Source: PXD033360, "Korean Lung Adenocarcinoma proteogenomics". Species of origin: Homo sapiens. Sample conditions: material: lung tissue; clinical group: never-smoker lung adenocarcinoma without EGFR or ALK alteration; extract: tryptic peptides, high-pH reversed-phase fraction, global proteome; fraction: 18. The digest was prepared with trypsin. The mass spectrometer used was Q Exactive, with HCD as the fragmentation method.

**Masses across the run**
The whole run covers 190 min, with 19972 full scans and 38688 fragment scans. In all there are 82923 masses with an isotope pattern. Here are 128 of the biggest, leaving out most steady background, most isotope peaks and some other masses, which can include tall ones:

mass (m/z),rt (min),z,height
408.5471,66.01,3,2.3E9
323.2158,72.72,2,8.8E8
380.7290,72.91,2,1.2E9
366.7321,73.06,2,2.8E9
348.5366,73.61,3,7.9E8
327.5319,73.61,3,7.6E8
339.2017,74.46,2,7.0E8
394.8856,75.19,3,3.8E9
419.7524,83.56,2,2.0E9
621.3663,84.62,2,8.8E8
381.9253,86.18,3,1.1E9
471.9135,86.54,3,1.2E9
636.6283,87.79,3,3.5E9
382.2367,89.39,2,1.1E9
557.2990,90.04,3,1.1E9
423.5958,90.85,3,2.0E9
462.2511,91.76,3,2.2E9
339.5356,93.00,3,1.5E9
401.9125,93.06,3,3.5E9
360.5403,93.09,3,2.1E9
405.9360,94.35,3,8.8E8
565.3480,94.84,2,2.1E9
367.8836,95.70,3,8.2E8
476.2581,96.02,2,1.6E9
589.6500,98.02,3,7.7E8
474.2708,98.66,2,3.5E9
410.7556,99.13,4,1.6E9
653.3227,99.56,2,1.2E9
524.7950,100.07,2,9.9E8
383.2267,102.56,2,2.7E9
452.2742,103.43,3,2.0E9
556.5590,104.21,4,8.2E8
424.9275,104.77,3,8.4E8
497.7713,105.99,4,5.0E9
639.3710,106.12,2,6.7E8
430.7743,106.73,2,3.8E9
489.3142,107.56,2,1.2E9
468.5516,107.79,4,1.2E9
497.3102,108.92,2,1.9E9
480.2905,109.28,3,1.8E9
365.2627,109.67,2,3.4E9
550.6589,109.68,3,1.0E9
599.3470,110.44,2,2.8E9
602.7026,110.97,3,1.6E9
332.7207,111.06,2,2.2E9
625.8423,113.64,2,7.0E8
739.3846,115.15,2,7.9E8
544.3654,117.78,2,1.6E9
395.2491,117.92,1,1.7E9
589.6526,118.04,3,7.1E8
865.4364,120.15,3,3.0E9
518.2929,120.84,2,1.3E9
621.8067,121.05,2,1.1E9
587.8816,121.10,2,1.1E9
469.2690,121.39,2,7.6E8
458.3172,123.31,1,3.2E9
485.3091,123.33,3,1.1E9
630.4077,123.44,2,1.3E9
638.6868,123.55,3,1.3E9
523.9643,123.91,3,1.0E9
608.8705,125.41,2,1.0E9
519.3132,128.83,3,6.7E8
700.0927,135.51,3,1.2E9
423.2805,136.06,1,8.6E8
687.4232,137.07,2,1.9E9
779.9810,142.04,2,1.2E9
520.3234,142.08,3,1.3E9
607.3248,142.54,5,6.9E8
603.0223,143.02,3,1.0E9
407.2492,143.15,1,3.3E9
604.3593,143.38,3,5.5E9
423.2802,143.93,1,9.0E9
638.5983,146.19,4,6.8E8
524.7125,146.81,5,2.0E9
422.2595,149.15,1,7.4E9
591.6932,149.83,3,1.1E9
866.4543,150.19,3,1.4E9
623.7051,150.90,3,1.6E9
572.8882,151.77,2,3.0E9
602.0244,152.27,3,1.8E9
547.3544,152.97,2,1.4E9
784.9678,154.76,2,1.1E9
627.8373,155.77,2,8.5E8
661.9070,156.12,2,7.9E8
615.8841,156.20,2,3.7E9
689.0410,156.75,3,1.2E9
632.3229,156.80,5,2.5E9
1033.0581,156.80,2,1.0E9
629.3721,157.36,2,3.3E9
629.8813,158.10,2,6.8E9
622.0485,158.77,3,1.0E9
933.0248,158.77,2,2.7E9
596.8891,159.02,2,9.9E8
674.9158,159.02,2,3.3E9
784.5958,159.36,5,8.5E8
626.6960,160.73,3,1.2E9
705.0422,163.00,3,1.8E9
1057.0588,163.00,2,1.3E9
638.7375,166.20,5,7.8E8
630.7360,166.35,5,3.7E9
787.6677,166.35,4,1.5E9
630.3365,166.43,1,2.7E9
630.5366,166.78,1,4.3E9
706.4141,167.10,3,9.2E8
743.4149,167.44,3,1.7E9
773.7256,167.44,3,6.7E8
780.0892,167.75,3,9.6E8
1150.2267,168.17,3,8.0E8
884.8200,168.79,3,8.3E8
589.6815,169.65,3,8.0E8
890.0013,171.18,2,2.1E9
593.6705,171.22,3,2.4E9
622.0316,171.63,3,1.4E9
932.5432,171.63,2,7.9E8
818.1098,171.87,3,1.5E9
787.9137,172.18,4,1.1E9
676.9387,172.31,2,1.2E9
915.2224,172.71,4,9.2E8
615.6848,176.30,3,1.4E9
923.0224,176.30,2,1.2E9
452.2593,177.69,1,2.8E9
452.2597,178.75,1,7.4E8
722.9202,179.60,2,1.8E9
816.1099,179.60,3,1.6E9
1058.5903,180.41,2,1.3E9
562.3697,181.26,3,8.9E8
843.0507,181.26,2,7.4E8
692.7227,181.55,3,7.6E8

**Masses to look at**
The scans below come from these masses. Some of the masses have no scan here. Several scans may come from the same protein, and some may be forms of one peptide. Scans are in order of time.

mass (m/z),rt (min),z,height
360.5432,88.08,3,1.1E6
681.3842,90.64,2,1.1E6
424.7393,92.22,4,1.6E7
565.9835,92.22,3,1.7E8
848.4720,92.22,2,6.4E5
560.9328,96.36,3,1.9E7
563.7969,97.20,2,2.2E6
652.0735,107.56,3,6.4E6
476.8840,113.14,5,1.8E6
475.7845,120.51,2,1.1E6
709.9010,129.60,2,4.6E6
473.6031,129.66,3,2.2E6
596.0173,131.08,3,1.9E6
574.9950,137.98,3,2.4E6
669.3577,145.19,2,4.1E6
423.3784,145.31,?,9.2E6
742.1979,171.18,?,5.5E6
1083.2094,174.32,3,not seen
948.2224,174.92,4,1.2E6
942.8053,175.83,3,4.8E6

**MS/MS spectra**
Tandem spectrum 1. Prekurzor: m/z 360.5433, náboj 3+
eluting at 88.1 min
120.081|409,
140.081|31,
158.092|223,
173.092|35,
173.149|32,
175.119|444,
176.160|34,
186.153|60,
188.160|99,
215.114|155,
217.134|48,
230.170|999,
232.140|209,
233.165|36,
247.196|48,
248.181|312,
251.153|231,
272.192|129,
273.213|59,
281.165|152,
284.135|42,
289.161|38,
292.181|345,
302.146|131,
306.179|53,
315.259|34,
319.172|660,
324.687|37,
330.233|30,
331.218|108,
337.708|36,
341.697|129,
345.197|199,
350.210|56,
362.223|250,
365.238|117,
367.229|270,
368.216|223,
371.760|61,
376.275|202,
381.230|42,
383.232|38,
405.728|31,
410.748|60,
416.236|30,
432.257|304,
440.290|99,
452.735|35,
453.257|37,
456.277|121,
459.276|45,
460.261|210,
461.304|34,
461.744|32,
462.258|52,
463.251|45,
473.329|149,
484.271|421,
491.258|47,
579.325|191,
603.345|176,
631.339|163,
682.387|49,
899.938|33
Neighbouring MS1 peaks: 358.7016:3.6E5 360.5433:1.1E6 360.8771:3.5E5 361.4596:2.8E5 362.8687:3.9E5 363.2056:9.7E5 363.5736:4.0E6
Interpretation: [TMT6plex]-DRFISGR
Assignment confidence: 0.99
Alternative assignments: none
Protein: PHD finger protein 1 (PHF1, O43189)
Interpreted peaks: 175.119 = y1, 232.140 = y2, 319.172 = y3, 432.257 = y4, 579.325 = y5, 368.216 = y6++, 345.197 = b1, 251.153 = b2++, 324.687 = b3++, 381.230 = b4++, 453.257 = b6++, 158.092 = y1-NH3, 215.114 = y2-NH3, 302.146 = y3-NH3, 484.271 = b2-NH3, 631.339 = b3-NH3, 416.236 = b5-NH3++, 120.081 = imm F, 230.170 = intact tag

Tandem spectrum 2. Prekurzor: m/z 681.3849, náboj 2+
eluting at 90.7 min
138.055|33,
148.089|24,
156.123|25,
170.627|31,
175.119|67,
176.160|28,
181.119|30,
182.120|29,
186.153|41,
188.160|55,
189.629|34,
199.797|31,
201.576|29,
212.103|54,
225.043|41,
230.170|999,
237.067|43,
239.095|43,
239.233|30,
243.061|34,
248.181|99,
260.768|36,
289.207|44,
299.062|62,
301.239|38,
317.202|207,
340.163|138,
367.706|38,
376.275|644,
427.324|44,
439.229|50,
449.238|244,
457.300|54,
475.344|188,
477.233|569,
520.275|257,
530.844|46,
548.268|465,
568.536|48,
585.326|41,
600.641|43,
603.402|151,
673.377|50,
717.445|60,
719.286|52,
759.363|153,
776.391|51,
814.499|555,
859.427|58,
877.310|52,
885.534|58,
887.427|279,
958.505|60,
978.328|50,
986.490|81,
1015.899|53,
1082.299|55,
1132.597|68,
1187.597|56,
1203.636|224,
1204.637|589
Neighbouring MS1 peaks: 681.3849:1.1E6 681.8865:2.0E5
Interpretation: [TMT6plex]-SC[Carbamidomethyl]APNQVK[TMT6plex]
Assignment confidence: 0.99
Alternative assignments: none
Protein: Cell migration-inducing and hyaluronan-binding protein (CEMIP, Q8WUJ3)
Interpreted peaks: 376.275 = y1, 475.344 = y2, 603.402 = y3, 717.445 = y4, 814.499 = y5, 885.534 = y6, 317.202 = b1, 477.233 = b2, 548.268 = b3, 759.363 = b5, 887.427 = b6, 986.490 = b7, 289.207 = a1, 449.238 = a2, 520.275 = a3, 859.427 = a6, 212.103 = int PN, 340.163 = int PNQ, 439.229 = int PNQV, 230.170 = intact tag

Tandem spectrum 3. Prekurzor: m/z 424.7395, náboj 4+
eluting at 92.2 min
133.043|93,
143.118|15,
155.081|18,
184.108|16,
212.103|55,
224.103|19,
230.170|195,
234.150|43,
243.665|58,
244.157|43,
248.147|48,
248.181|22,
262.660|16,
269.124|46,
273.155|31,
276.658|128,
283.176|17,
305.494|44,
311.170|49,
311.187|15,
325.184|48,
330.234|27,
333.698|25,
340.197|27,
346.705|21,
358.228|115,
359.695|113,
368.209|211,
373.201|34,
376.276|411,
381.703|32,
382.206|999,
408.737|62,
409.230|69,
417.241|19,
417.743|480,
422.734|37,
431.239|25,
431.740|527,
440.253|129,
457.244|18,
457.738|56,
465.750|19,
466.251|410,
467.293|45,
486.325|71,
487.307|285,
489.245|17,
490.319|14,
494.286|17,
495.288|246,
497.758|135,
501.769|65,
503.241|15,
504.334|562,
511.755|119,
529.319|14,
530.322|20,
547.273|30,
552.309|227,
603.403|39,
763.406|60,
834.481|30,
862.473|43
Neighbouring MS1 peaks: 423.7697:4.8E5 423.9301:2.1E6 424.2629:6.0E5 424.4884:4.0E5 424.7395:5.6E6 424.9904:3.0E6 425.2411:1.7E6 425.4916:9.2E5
Interpretation: [TMT6plex]-QHGPNVC[Carbamidomethyl]AVQK[TMT6plex]
Assignment confidence: 0.99
Alternative assignments: none
Protein: Transforming growth factor-beta-induced protein ig-h3 (TGFBI, Q15582)
Interpreted peaks: 376.276 = y1, 504.334 = y2, 603.403 = y3, 417.743 = y5++, 358.228 = b1, 495.288 = b2, 248.147 = b2++, 552.309 = b3, 276.658 = b3++, 325.184 = b4++, 763.406 = b5, 382.206 = b5++, 862.473 = b6, 431.740 = b6++, 511.755 = b7++, 547.273 = b8++, 486.325 = y2-H2O, 487.307 = y2-NH3, 244.157 = y2-NH3++, 409.230 = y5-NH3++, 373.201 = b5-H2O++, 422.734 = b6-H2O++, 503.241 = b7-NH3++, 330.234 = a1, 467.293 = a2, 834.481 = a6, 155.081 = int GP, 184.108 = int PN-CO, 212.103 = int PN, 269.124 = int GPN, 311.170 = int PNV, 133.043 = imm C(cam), 230.170 = intact tag

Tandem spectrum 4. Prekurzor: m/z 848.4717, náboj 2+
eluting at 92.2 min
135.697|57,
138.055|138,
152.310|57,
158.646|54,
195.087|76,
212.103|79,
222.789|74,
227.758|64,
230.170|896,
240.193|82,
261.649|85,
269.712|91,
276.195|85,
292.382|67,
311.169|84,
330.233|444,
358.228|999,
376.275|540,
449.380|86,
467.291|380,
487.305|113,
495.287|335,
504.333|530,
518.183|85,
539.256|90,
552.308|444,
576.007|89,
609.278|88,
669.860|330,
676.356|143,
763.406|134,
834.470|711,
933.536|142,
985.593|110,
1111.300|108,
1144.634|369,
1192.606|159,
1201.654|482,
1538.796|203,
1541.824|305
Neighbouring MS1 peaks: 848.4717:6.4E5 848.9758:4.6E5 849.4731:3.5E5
Same neutral mass as scan 3, in a different charge state and at about the same time. Recurring here: scan 3's b1, b2, b3, b5, y1 and y2.
Interpretation: [TMT6plex]-QHGPNVC[Carbamidomethyl]AVQK[TMT6plex]
Assignment confidence: 0.99
Alternative assignments: none
Protein: Transforming growth factor-beta-induced protein ig-h3 (TGFBI, Q15582)
Interpreted peaks: 376.275 = y1, 504.333 = y2, 834.470 = y5, 933.536 = y6, 1144.634 = y8, 1201.654 = y9, 669.860 = y10++, 358.228 = b1, 495.287 = b2, 552.308 = b3, 763.406 = b5, 1192.606 = b9, 487.305 = y2-NH3, 330.233 = a1, 467.291 = a2, 195.087 = int HG, 212.103 = int PN, 311.169 = int PNV, 230.170 = intact tag

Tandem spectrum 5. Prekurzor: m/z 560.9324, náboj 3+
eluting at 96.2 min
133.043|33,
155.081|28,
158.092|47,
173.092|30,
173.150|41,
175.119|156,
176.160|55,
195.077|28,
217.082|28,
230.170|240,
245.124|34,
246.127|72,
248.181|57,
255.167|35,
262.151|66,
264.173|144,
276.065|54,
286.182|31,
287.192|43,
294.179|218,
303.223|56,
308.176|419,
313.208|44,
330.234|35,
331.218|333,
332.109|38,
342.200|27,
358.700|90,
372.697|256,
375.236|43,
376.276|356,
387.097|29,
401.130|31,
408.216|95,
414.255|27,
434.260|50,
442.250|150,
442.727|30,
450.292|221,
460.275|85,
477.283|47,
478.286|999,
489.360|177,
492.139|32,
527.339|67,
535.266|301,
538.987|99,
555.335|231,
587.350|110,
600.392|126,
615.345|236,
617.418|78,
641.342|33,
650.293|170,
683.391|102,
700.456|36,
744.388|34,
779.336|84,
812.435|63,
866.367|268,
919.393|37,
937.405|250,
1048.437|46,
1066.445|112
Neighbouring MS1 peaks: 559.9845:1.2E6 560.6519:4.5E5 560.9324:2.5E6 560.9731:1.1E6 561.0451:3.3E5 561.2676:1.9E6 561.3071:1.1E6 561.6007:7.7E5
Interpretation: [TMT6plex]-TFHEASEDC[Carbamidomethyl]ISR
Assignment confidence: 0.99
Alternative assignments: none
Protein: Tetranectin (CLEC3B, P05452)
Interpreted peaks: 175.119 = y1, 262.151 = y2, 375.236 = y3, 535.266 = y4, 650.293 = y5, 779.336 = y6, 866.367 = y7, 937.405 = y8, 1066.445 = y9, 331.218 = b1, 478.286 = b2, 615.345 = b3, 308.176 = b3++, 744.388 = b4, 372.697 = b4++, 408.216 = b5++, 158.092 = y1-NH3, 245.124 = y2-NH3, 919.393 = y8-H2O, 1048.437 = y9-H2O, 460.275 = b2-H2O, 442.727 = b6-H2O++, 303.223 = a1, 450.292 = a2, 587.350 = a3, 217.082 = int SE, 276.065 = int DC[Carbamidomethyl], 332.109 = int SED, 492.139 = int SEDC[Carbamidomethyl], 133.043 = imm C(cam), 230.170 = intact tag

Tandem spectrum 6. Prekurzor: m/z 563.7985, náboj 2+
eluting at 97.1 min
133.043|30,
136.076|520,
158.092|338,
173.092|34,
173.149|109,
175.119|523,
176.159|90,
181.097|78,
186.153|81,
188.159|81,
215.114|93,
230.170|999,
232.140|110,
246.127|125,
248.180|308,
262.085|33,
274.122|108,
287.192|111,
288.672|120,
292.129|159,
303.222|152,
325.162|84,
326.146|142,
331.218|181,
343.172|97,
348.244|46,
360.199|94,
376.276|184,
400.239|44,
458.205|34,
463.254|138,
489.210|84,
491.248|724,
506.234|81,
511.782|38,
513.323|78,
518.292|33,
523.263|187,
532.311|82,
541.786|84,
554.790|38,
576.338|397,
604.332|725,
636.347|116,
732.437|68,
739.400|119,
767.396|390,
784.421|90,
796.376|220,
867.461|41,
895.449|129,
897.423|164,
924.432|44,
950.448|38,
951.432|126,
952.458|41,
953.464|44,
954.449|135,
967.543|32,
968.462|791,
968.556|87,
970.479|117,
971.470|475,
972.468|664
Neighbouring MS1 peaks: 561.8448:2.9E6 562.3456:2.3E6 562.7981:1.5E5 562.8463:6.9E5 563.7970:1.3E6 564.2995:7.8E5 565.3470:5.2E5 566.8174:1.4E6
Interpretation: [TMT6plex]-TC[Carbamidomethyl]IYQGR
Assignment confidence: 0.99
Alternative assignments: none
Protein: Neutrophil defensin 3 (DEFA3, P59666) (or a close relative)
Interpreted peaks: 175.119 = y1, 232.140 = y2, 360.199 = y3, 523.263 = y4, 636.347 = y5, 796.376 = y6, 331.218 = b1, 491.248 = b2, 604.332 = b3, 767.396 = b4, 895.449 = b5, 158.092 = y1-NH3, 215.114 = y2-NH3, 343.172 = y3-NH3, 506.234 = y4-NH3, 303.222 = a1, 463.254 = a2, 576.338 = a3, 739.400 = a4, 867.461 = a5, 554.790 = precursor-H2O++, 246.127 = int C[Carbamidomethyl]I-CO, 274.122 = int C[Carbamidomethyl]I, 292.129 = int YQ, 133.043 = imm C(cam), 136.076 = imm Y, 230.170 = intact tag

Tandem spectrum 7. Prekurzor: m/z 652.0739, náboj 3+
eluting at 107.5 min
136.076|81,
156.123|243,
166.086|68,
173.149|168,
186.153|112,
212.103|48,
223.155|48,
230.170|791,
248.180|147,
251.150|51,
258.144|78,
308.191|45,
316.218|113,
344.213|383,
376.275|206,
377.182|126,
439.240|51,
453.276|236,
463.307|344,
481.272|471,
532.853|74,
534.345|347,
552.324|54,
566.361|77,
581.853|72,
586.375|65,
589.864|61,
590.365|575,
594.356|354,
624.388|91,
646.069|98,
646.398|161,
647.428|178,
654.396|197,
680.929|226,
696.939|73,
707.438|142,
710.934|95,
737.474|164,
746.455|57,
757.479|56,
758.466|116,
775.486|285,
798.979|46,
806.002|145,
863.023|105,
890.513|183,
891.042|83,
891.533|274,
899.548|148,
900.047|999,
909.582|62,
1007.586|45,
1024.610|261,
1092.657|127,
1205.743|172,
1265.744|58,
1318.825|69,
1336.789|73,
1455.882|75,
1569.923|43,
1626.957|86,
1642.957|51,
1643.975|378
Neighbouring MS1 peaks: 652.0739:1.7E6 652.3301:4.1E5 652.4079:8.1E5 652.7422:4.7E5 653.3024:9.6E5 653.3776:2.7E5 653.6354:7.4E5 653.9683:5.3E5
Interpretation: [TMT6plex]-NHIIK[TMT6plex]DQLASK[TMT6plex]
Assignment confidence: 0.99
Alternative assignments: none
Protein: Transforming growth factor-beta-induced protein ig-h3 (TGFBI, Q15582)
Interpreted peaks: 376.275 = y1, 463.307 = y2, 534.345 = y3, 647.428 = y4, 775.486 = y5, 890.513 = y6, 624.388 = y7++, 680.929 = y8++, 737.474 = y9++, 806.002 = y10++, 344.213 = b1, 481.272 = b2, 594.356 = b3, 707.438 = b4, 532.853 = b5++, 590.365 = b6++, 654.396 = b7++, 710.934 = b8++, 746.455 = b9++, 223.155 = y2-H2O++, 757.479 = y5-H2O, 758.466 = y5-NH3, 581.853 = b6-NH3++, 316.218 = a1, 453.276 = a2, 566.361 = a3, 646.069 = precursor-H2O+++, 646.398 = precursor-NH3+++, 251.150 = int HI, 586.375 = int IK[TMT6plex]D, 230.170 = intact tag

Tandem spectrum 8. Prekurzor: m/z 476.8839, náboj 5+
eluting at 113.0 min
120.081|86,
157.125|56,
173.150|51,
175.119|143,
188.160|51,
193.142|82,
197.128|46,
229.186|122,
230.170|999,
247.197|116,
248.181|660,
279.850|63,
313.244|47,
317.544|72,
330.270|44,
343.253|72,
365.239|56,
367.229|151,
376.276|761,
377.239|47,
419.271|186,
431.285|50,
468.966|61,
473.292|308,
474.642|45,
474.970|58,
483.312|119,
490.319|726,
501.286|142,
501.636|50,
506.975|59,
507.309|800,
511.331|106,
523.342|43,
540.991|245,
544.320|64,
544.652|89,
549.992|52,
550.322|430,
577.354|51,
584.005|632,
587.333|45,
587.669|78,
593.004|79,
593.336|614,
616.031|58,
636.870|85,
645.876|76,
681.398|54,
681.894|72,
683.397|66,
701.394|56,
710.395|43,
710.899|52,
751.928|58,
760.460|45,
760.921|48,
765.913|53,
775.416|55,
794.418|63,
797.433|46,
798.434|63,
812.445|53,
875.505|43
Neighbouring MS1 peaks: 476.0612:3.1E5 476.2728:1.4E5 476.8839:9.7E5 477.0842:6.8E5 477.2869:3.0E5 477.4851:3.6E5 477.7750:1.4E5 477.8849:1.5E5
Interpretation: no reliable match

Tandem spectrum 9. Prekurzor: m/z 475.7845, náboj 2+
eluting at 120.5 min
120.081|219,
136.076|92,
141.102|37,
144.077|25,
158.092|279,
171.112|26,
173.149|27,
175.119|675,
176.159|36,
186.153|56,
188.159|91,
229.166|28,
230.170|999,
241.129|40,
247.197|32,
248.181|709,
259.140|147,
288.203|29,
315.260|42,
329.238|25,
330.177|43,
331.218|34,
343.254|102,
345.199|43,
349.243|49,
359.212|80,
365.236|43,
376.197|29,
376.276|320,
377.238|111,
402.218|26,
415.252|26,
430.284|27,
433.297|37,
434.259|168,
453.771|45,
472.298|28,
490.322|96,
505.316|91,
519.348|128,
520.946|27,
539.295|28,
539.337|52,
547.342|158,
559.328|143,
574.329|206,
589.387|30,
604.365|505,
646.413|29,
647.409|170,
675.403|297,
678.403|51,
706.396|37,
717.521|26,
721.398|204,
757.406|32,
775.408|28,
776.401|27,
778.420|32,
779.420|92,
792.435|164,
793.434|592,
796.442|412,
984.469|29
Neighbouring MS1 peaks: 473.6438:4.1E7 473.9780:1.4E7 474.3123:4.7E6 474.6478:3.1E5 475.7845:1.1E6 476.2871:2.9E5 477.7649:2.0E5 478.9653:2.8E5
Interpretation: [TMT6plex]-FGLGATR
Assignment confidence: 0.98
Alternative assignments: none
Protein: Protein C-mannosyl-transferase DPY19L3 (DPY19L3, Q6ZPD9)
Interpreted peaks: 175.119 = y1, 574.329 = y6, 377.238 = b1, 434.259 = b2, 547.342 = b3, 604.365 = b4, 675.403 = b5, 158.092 = y1-NH3, 259.140 = y2-NH3, 330.177 = y3-NH3, 349.243 = a1, 519.348 = a3, 647.409 = a5, 120.081 = imm F, 230.170 = intact tag

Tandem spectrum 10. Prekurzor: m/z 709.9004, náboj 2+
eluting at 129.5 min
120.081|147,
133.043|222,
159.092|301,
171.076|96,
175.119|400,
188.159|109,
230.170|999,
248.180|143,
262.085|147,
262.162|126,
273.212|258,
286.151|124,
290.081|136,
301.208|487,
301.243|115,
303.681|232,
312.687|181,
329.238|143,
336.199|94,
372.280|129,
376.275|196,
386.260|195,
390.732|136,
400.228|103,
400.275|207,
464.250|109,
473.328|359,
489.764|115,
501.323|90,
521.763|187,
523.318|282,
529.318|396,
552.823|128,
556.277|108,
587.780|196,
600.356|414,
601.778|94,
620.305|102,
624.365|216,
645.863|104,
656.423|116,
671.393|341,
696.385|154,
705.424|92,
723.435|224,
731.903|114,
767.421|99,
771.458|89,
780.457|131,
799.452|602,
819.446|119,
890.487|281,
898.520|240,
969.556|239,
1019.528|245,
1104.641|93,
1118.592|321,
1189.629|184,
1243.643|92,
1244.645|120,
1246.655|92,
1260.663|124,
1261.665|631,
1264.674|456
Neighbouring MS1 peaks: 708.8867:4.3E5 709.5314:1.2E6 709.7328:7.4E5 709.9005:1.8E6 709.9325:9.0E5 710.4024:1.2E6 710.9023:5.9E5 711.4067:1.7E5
Interpretation: [TMT6plex]-AVEAAQVAFQR
Assignment confidence: 0.99
Alternative assignments: none
Protein: Retinaldehyde dehydrogenase 3 (ALDH1A3, P47895)
Interpreted peaks: 175.119 = y1, 819.446 = y7, 890.487 = y8, 1019.528 = y9, 1118.592 = y10, 301.208 = b1, 400.275 = b2, 529.318 = b3, 600.356 = b4, 671.393 = b5, 799.452 = b6, 898.520 = b7, 969.556 = b8, 286.151 = y2-NH3, 273.212 = a1, 372.280 = a2, 501.323 = a3, 771.458 = a6, 120.081 = imm F, 230.170 = intact tag

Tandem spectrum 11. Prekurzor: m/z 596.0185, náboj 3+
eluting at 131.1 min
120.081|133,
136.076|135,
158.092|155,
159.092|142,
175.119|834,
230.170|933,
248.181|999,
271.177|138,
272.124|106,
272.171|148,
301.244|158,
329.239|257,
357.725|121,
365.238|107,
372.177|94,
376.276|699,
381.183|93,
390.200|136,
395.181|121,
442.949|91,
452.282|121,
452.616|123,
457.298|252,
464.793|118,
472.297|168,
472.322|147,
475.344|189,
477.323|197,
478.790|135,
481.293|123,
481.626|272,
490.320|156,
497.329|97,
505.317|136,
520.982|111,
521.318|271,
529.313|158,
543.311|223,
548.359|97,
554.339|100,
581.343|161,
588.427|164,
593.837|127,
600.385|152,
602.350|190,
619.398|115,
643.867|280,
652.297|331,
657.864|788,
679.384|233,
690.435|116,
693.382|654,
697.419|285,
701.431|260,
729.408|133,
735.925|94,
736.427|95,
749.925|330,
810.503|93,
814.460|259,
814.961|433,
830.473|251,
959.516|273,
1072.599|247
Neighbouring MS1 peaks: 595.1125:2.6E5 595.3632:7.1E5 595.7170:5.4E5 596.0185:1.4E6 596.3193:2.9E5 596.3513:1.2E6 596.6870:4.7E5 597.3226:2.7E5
Interpretation: [TMT6plex]-VQTRLEETQALLR
Assignment confidence: 0.99
Alternative assignments: none
Protein: Dynactin subunit 1 (DCTN1, Q14203)
Interpreted peaks: 175.119 = y1, 472.322 = y4, 600.385 = y5, 701.431 = y6, 830.473 = y7, 959.516 = y8, 1072.599 = y9, 729.408 = y12++, 329.239 = b1, 457.298 = b2, 357.725 = b4++, 478.790 = b6++, 543.311 = b7++, 593.837 = b8++, 657.864 = b9++, 693.382 = b10++, 749.925 = b11++, 158.092 = y1-NH3, 271.177 = y2-NH3, 697.419 = b4-NH3, 810.503 = b5-NH3, 301.244 = a1, 372.177 = int LEE, 230.170 = intact tag

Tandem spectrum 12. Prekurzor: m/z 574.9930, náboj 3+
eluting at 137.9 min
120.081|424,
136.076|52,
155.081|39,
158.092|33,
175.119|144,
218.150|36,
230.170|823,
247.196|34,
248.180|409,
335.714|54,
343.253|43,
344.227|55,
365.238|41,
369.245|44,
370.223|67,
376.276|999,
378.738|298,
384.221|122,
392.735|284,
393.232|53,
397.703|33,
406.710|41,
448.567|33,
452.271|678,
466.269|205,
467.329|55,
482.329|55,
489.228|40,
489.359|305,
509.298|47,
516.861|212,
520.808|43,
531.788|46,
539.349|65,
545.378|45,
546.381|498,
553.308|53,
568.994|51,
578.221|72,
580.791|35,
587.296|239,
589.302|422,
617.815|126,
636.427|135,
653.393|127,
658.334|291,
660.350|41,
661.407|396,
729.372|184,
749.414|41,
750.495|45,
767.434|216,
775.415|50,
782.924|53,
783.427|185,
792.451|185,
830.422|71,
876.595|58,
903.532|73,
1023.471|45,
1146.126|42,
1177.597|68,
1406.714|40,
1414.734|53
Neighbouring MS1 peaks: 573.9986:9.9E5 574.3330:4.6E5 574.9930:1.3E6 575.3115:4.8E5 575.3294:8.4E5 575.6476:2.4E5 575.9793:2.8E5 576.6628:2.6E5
Interpretation: [TMT6plex]-RIGNNFMDGLK[TMT6plex]
Assignment confidence: 0.99
Alternative assignments: none
Protein: Calponin-1 (CNN1, P51911)
Interpreted peaks: 376.276 = y1, 489.359 = y2, 546.381 = y3, 661.407 = y4, 792.451 = y5, 335.714 = b4++, 392.735 = b5++, 466.269 = b6++, 531.788 = b7++, 1177.597 = b8, 589.302 = b8++, 617.815 = b9++, 775.415 = y5-NH3, 660.350 = y10-H2O++, 482.329 = b2-NH3, 539.349 = b3-NH3, 653.393 = b4-NH3, 767.434 = b5-NH3, 384.221 = b5-NH3++, 580.791 = b8-NH3++, 568.994 = precursor-H2O+++, 120.081 = imm F, 230.170 = intact tag
Likely interfering peptide: [TMT6plex]-DNAGAATEEFIK[TMT6plex] [z=3] - 587.296 = b4, 636.427 = y3, 658.334 = b5, 729.372 = b6, 830.422 = b7

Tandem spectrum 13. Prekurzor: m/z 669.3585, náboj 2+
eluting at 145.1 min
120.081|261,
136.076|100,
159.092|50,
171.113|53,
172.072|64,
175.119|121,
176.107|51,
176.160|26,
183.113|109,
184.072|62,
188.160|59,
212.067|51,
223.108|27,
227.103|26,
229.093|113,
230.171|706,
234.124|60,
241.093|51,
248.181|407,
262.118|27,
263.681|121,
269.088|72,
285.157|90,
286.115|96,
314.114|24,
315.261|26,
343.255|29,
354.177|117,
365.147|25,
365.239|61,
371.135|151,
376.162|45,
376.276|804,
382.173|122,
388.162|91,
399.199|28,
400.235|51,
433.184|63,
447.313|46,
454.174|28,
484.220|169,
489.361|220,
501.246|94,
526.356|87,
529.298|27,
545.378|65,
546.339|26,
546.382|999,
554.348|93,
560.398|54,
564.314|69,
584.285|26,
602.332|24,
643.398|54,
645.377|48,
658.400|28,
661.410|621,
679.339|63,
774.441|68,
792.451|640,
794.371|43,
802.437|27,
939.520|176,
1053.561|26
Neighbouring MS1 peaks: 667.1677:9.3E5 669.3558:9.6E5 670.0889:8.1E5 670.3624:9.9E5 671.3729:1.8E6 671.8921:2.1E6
Against scan 12, the neutral mass is about 385.25 Da lighter. Shared peaks include scan 12's y1, y2, y3, y4 and y5.
Interpretation: IGNNFMDGLK[TMT6plex]
Assignment confidence: 0.99
Alternative assignments: none
Protein: Calponin-1 (CNN1, P51911)
Interpreted peaks: 376.276 = y1, 489.361 = y2, 546.382 = y3, 661.410 = y4, 792.451 = y5, 939.520 = y6, 1053.561 = y7, 171.113 = b2, 285.157 = b3, 399.199 = b4, 643.398 = y4-H2O, 774.441 = y5-H2O, 382.173 = b4-NH3, 172.072 = int GN, 229.093 = int NN, 234.124 = int NF-CO, 262.118 = int NF, 286.115 = int GNN, 376.162 = int NNF, 433.184 = int GNNF, 120.081 = imm F, 230.171 = intact tag

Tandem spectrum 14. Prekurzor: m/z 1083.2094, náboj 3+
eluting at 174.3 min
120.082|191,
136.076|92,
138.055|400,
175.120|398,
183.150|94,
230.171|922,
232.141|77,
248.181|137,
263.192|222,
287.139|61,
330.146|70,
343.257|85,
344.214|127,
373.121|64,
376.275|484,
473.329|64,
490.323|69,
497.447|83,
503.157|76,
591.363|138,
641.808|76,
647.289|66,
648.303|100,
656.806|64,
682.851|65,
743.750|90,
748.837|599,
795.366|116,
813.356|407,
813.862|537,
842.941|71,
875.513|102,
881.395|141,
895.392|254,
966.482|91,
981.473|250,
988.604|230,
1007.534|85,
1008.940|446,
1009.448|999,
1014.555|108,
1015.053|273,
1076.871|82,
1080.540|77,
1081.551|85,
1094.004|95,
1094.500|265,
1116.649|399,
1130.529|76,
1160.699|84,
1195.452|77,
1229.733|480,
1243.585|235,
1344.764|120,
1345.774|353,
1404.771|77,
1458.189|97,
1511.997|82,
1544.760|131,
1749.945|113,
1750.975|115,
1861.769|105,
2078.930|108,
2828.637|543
Interpretation: [TMT6plex]-NC[Carbamidomethyl]GSFTREEADEYIDIGALNGIFVLGR isolated at M+2
Assignment confidence: 0.99
Alternative assignments: none
Protein: ATP-citrate synthase (ACLY, P53396)
Interpreted peaks: 175.120 = y1, 232.141 = y2, 591.363 = y5, 875.513 = y8, 988.604 = y9, 1116.649 = y11, 1229.733 = y12, 1344.764 = y13, 1749.945 = y16, 344.214 = b1, 648.303 = b4, 795.366 = b5, 748.837 = b11++, 813.356 = b12++, 1008.940 = b15++, 1094.004 = b17++, 647.289 = b9-NH3++, 1076.871 = precursor-NH3+++, 120.082 = imm F, 136.076 = imm Y, 230.171 = intact tag, 813.862 = b12++ M+1, 1009.448 = b15++ M+1, 1094.500 = b17++ M+1, 1345.774 = y13 M+1

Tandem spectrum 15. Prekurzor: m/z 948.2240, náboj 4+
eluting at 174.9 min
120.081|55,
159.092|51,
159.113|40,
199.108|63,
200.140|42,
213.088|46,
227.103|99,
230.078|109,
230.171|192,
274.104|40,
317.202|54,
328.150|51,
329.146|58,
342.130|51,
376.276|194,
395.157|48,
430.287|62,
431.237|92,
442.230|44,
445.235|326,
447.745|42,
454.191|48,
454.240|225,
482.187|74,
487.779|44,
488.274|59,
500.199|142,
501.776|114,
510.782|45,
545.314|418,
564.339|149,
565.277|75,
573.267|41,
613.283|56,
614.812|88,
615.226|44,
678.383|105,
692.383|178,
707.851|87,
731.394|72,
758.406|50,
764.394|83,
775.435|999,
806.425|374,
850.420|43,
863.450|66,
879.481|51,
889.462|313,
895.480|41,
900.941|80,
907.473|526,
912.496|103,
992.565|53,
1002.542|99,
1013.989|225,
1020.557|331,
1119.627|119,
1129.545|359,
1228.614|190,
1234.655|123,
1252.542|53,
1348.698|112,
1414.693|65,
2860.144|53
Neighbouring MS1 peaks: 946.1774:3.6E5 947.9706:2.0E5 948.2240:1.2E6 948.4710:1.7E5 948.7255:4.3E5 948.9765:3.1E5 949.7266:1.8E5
Interpretation: [TMT6plex]-SLDFNTLVDNISVDPETGDLWVGC[Carbamidomethyl]HPNGMK[TMT6plex] isolated at M+1
Assignment confidence: 0.99
Alternative assignments: none
Protein: Serum paraoxonase/arylesterase 1 (PON1, P27169)
Interpreted peaks: 376.276 = y1, 564.339 = y3, 678.383 = y4, 775.435 = y5, 912.496 = y6, 1129.545 = y8, 565.277 = y8++, 1228.614 = y9, 614.812 = y9++, 1414.693 = y10, 707.851 = y10++, 764.394 = y11++, 850.420 = y13++, 900.941 = y14++, 1013.989 = y16++, 317.202 = b1, 430.287 = b2, 545.314 = b3, 692.383 = b4, 806.425 = b5, 907.473 = b6, 1020.557 = b7, 1119.627 = b8, 1234.655 = b9, 1348.698 = b10, 758.406 = y5-NH3, 889.462 = b6-H2O, 1002.542 = b7-H2O, 879.481 = a6, 992.565 = a7, 199.108 = int PE-CO, 213.088 = int DP, 227.103 = int PE, 230.078 = int DN, 274.104 = int TGD, 328.150 = int PET, 329.146 = int VDN, 342.130 = int DPE, 442.230 = int LVDN, 454.191 = int VGC[Carbamidomethyl]H, 500.199 = int PETGD, 613.283 = int PETGDL, 120.081 = imm F, 159.092 = imm W, 230.171 = intact tag

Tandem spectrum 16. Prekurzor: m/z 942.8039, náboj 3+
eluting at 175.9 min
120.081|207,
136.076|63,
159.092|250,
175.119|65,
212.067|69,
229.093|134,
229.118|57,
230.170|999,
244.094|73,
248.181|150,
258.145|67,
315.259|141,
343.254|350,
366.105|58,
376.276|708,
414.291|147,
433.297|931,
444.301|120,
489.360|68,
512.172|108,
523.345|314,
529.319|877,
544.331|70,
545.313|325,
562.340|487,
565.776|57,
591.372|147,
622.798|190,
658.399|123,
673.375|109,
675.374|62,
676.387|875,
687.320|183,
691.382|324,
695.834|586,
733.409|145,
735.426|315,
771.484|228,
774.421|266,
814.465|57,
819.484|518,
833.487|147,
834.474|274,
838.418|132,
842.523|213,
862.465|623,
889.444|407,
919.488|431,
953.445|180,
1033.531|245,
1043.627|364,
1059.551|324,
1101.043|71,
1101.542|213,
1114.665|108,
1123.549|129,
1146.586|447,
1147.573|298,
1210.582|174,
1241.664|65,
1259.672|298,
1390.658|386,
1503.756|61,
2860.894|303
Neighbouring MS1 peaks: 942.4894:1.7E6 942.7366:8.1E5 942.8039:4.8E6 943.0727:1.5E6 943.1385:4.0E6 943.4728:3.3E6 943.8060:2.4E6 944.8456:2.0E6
Interpretation: [TMT6plex]-LADFWGNNNEILSGLDM[Oxidation]EEGK[TMT6plex]
Assignment confidence: 0.99
Alternative assignments: none
Protein: Transport and Golgi organization protein 2 homolog (TANGO2, Q6ICL3)
Interpreted peaks: 376.276 = y1, 433.297 = y2, 562.340 = y3, 691.382 = y4, 838.418 = y5, 953.445 = y6, 1123.549 = y8, 1210.582 = y9, 343.254 = b1, 414.291 = b2, 529.319 = b3, 676.387 = b4, 862.465 = b5, 919.488 = b6, 1033.531 = b7, 1147.573 = b8, 1390.658 = b10, 1503.756 = b11, 544.331 = y3-H2O, 545.313 = y3-NH3, 673.375 = y4-H2O, 774.421 = y5-CH4SO, 889.444 = y6-CH4SO, 1059.551 = y8-CH4SO, 1146.586 = y9-CH4SO, 1259.672 = y10-CH4SO, 315.259 = a1, 834.474 = a5, 229.093 = int NN, 229.118 = int LD, 244.094 = int NE, 258.145 = int LSG, 120.081 = imm F, 159.092 = imm W, 230.170 = intact tag

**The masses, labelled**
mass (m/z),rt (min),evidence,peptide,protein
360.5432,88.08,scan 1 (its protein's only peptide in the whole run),[TMT6plex]-DRFISGR,PHF1 (rests on one peptide)
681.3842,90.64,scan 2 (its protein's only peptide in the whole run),[TMT6plex]-SC[Carbamidomethyl]APNQVK[TMT6plex],CEMIP (rests on one peptide)
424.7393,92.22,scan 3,[TMT6plex]-QHGPNVC[Carbamidomethyl]AVQK[TMT6plex],TGFBI
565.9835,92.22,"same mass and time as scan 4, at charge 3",[TMT6plex]-QHGPNVC[Carbamidomethyl]AVQK[TMT6plex],TGFBI
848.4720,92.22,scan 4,[TMT6plex]-QHGPNVC[Carbamidomethyl]AVQK[TMT6plex],TGFBI
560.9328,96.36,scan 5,[TMT6plex]-TFHEASEDC[Carbamidomethyl]ISR,CLEC3B
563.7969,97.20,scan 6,[TMT6plex]-TC[Carbamidomethyl]IYQGR,DEFA3 (or a close relative)
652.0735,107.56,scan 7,[TMT6plex]-NHIIK[TMT6plex]DQLASK[TMT6plex],TGFBI
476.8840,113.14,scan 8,not assigned,-
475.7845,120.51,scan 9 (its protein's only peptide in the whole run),[TMT6plex]-FGLGATR,DPY19L3 (rests on one peptide)
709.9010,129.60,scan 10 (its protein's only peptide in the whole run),[TMT6plex]-AVEAAQVAFQR,ALDH1A3 (rests on one peptide)
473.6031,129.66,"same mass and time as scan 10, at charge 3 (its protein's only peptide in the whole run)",[TMT6plex]-AVEAAQVAFQR,ALDH1A3 (rests on one peptide)
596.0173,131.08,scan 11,[TMT6plex]-VQTRLEETQALLR,DCTN1
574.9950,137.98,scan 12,[TMT6plex]-RIGNNFMDGLK[TMT6plex],CNN1
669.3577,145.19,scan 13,IGNNFMDGLK[TMT6plex],CNN1
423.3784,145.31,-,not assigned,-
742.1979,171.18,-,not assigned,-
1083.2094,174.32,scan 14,[TMT6plex]-NC[Carbamidomethyl]GSFTREEADEYIDIGALNGIFVLGR isolated at M+2,ACLY
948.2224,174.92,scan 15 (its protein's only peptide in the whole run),[TMT6plex]-SLDFNTLVDNISVDPETGDLWVGC[Carbamidomethyl]HPNGMK[TMT6plex] isolated at M+1,PON1 (rests on one peptide)
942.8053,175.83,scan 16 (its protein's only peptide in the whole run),[TMT6plex]-LADFWGNNNEILSGLDM[Oxidation]EEGK[TMT6plex],TANGO2 (rests on one peptide)

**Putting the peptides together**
- Scans 3, 4 and 7: 2 peptides of Transforming growth factor-beta-induced protein ig-h3 (TGFBI, Q15582). These scans cover residues 43-53 and 437-447 of its 683 residues.
- Scans 12 and 13: 2 peptides of Calponin-1 (CNN1, P51911). These scans cover residues 45-55 of its 297 residues.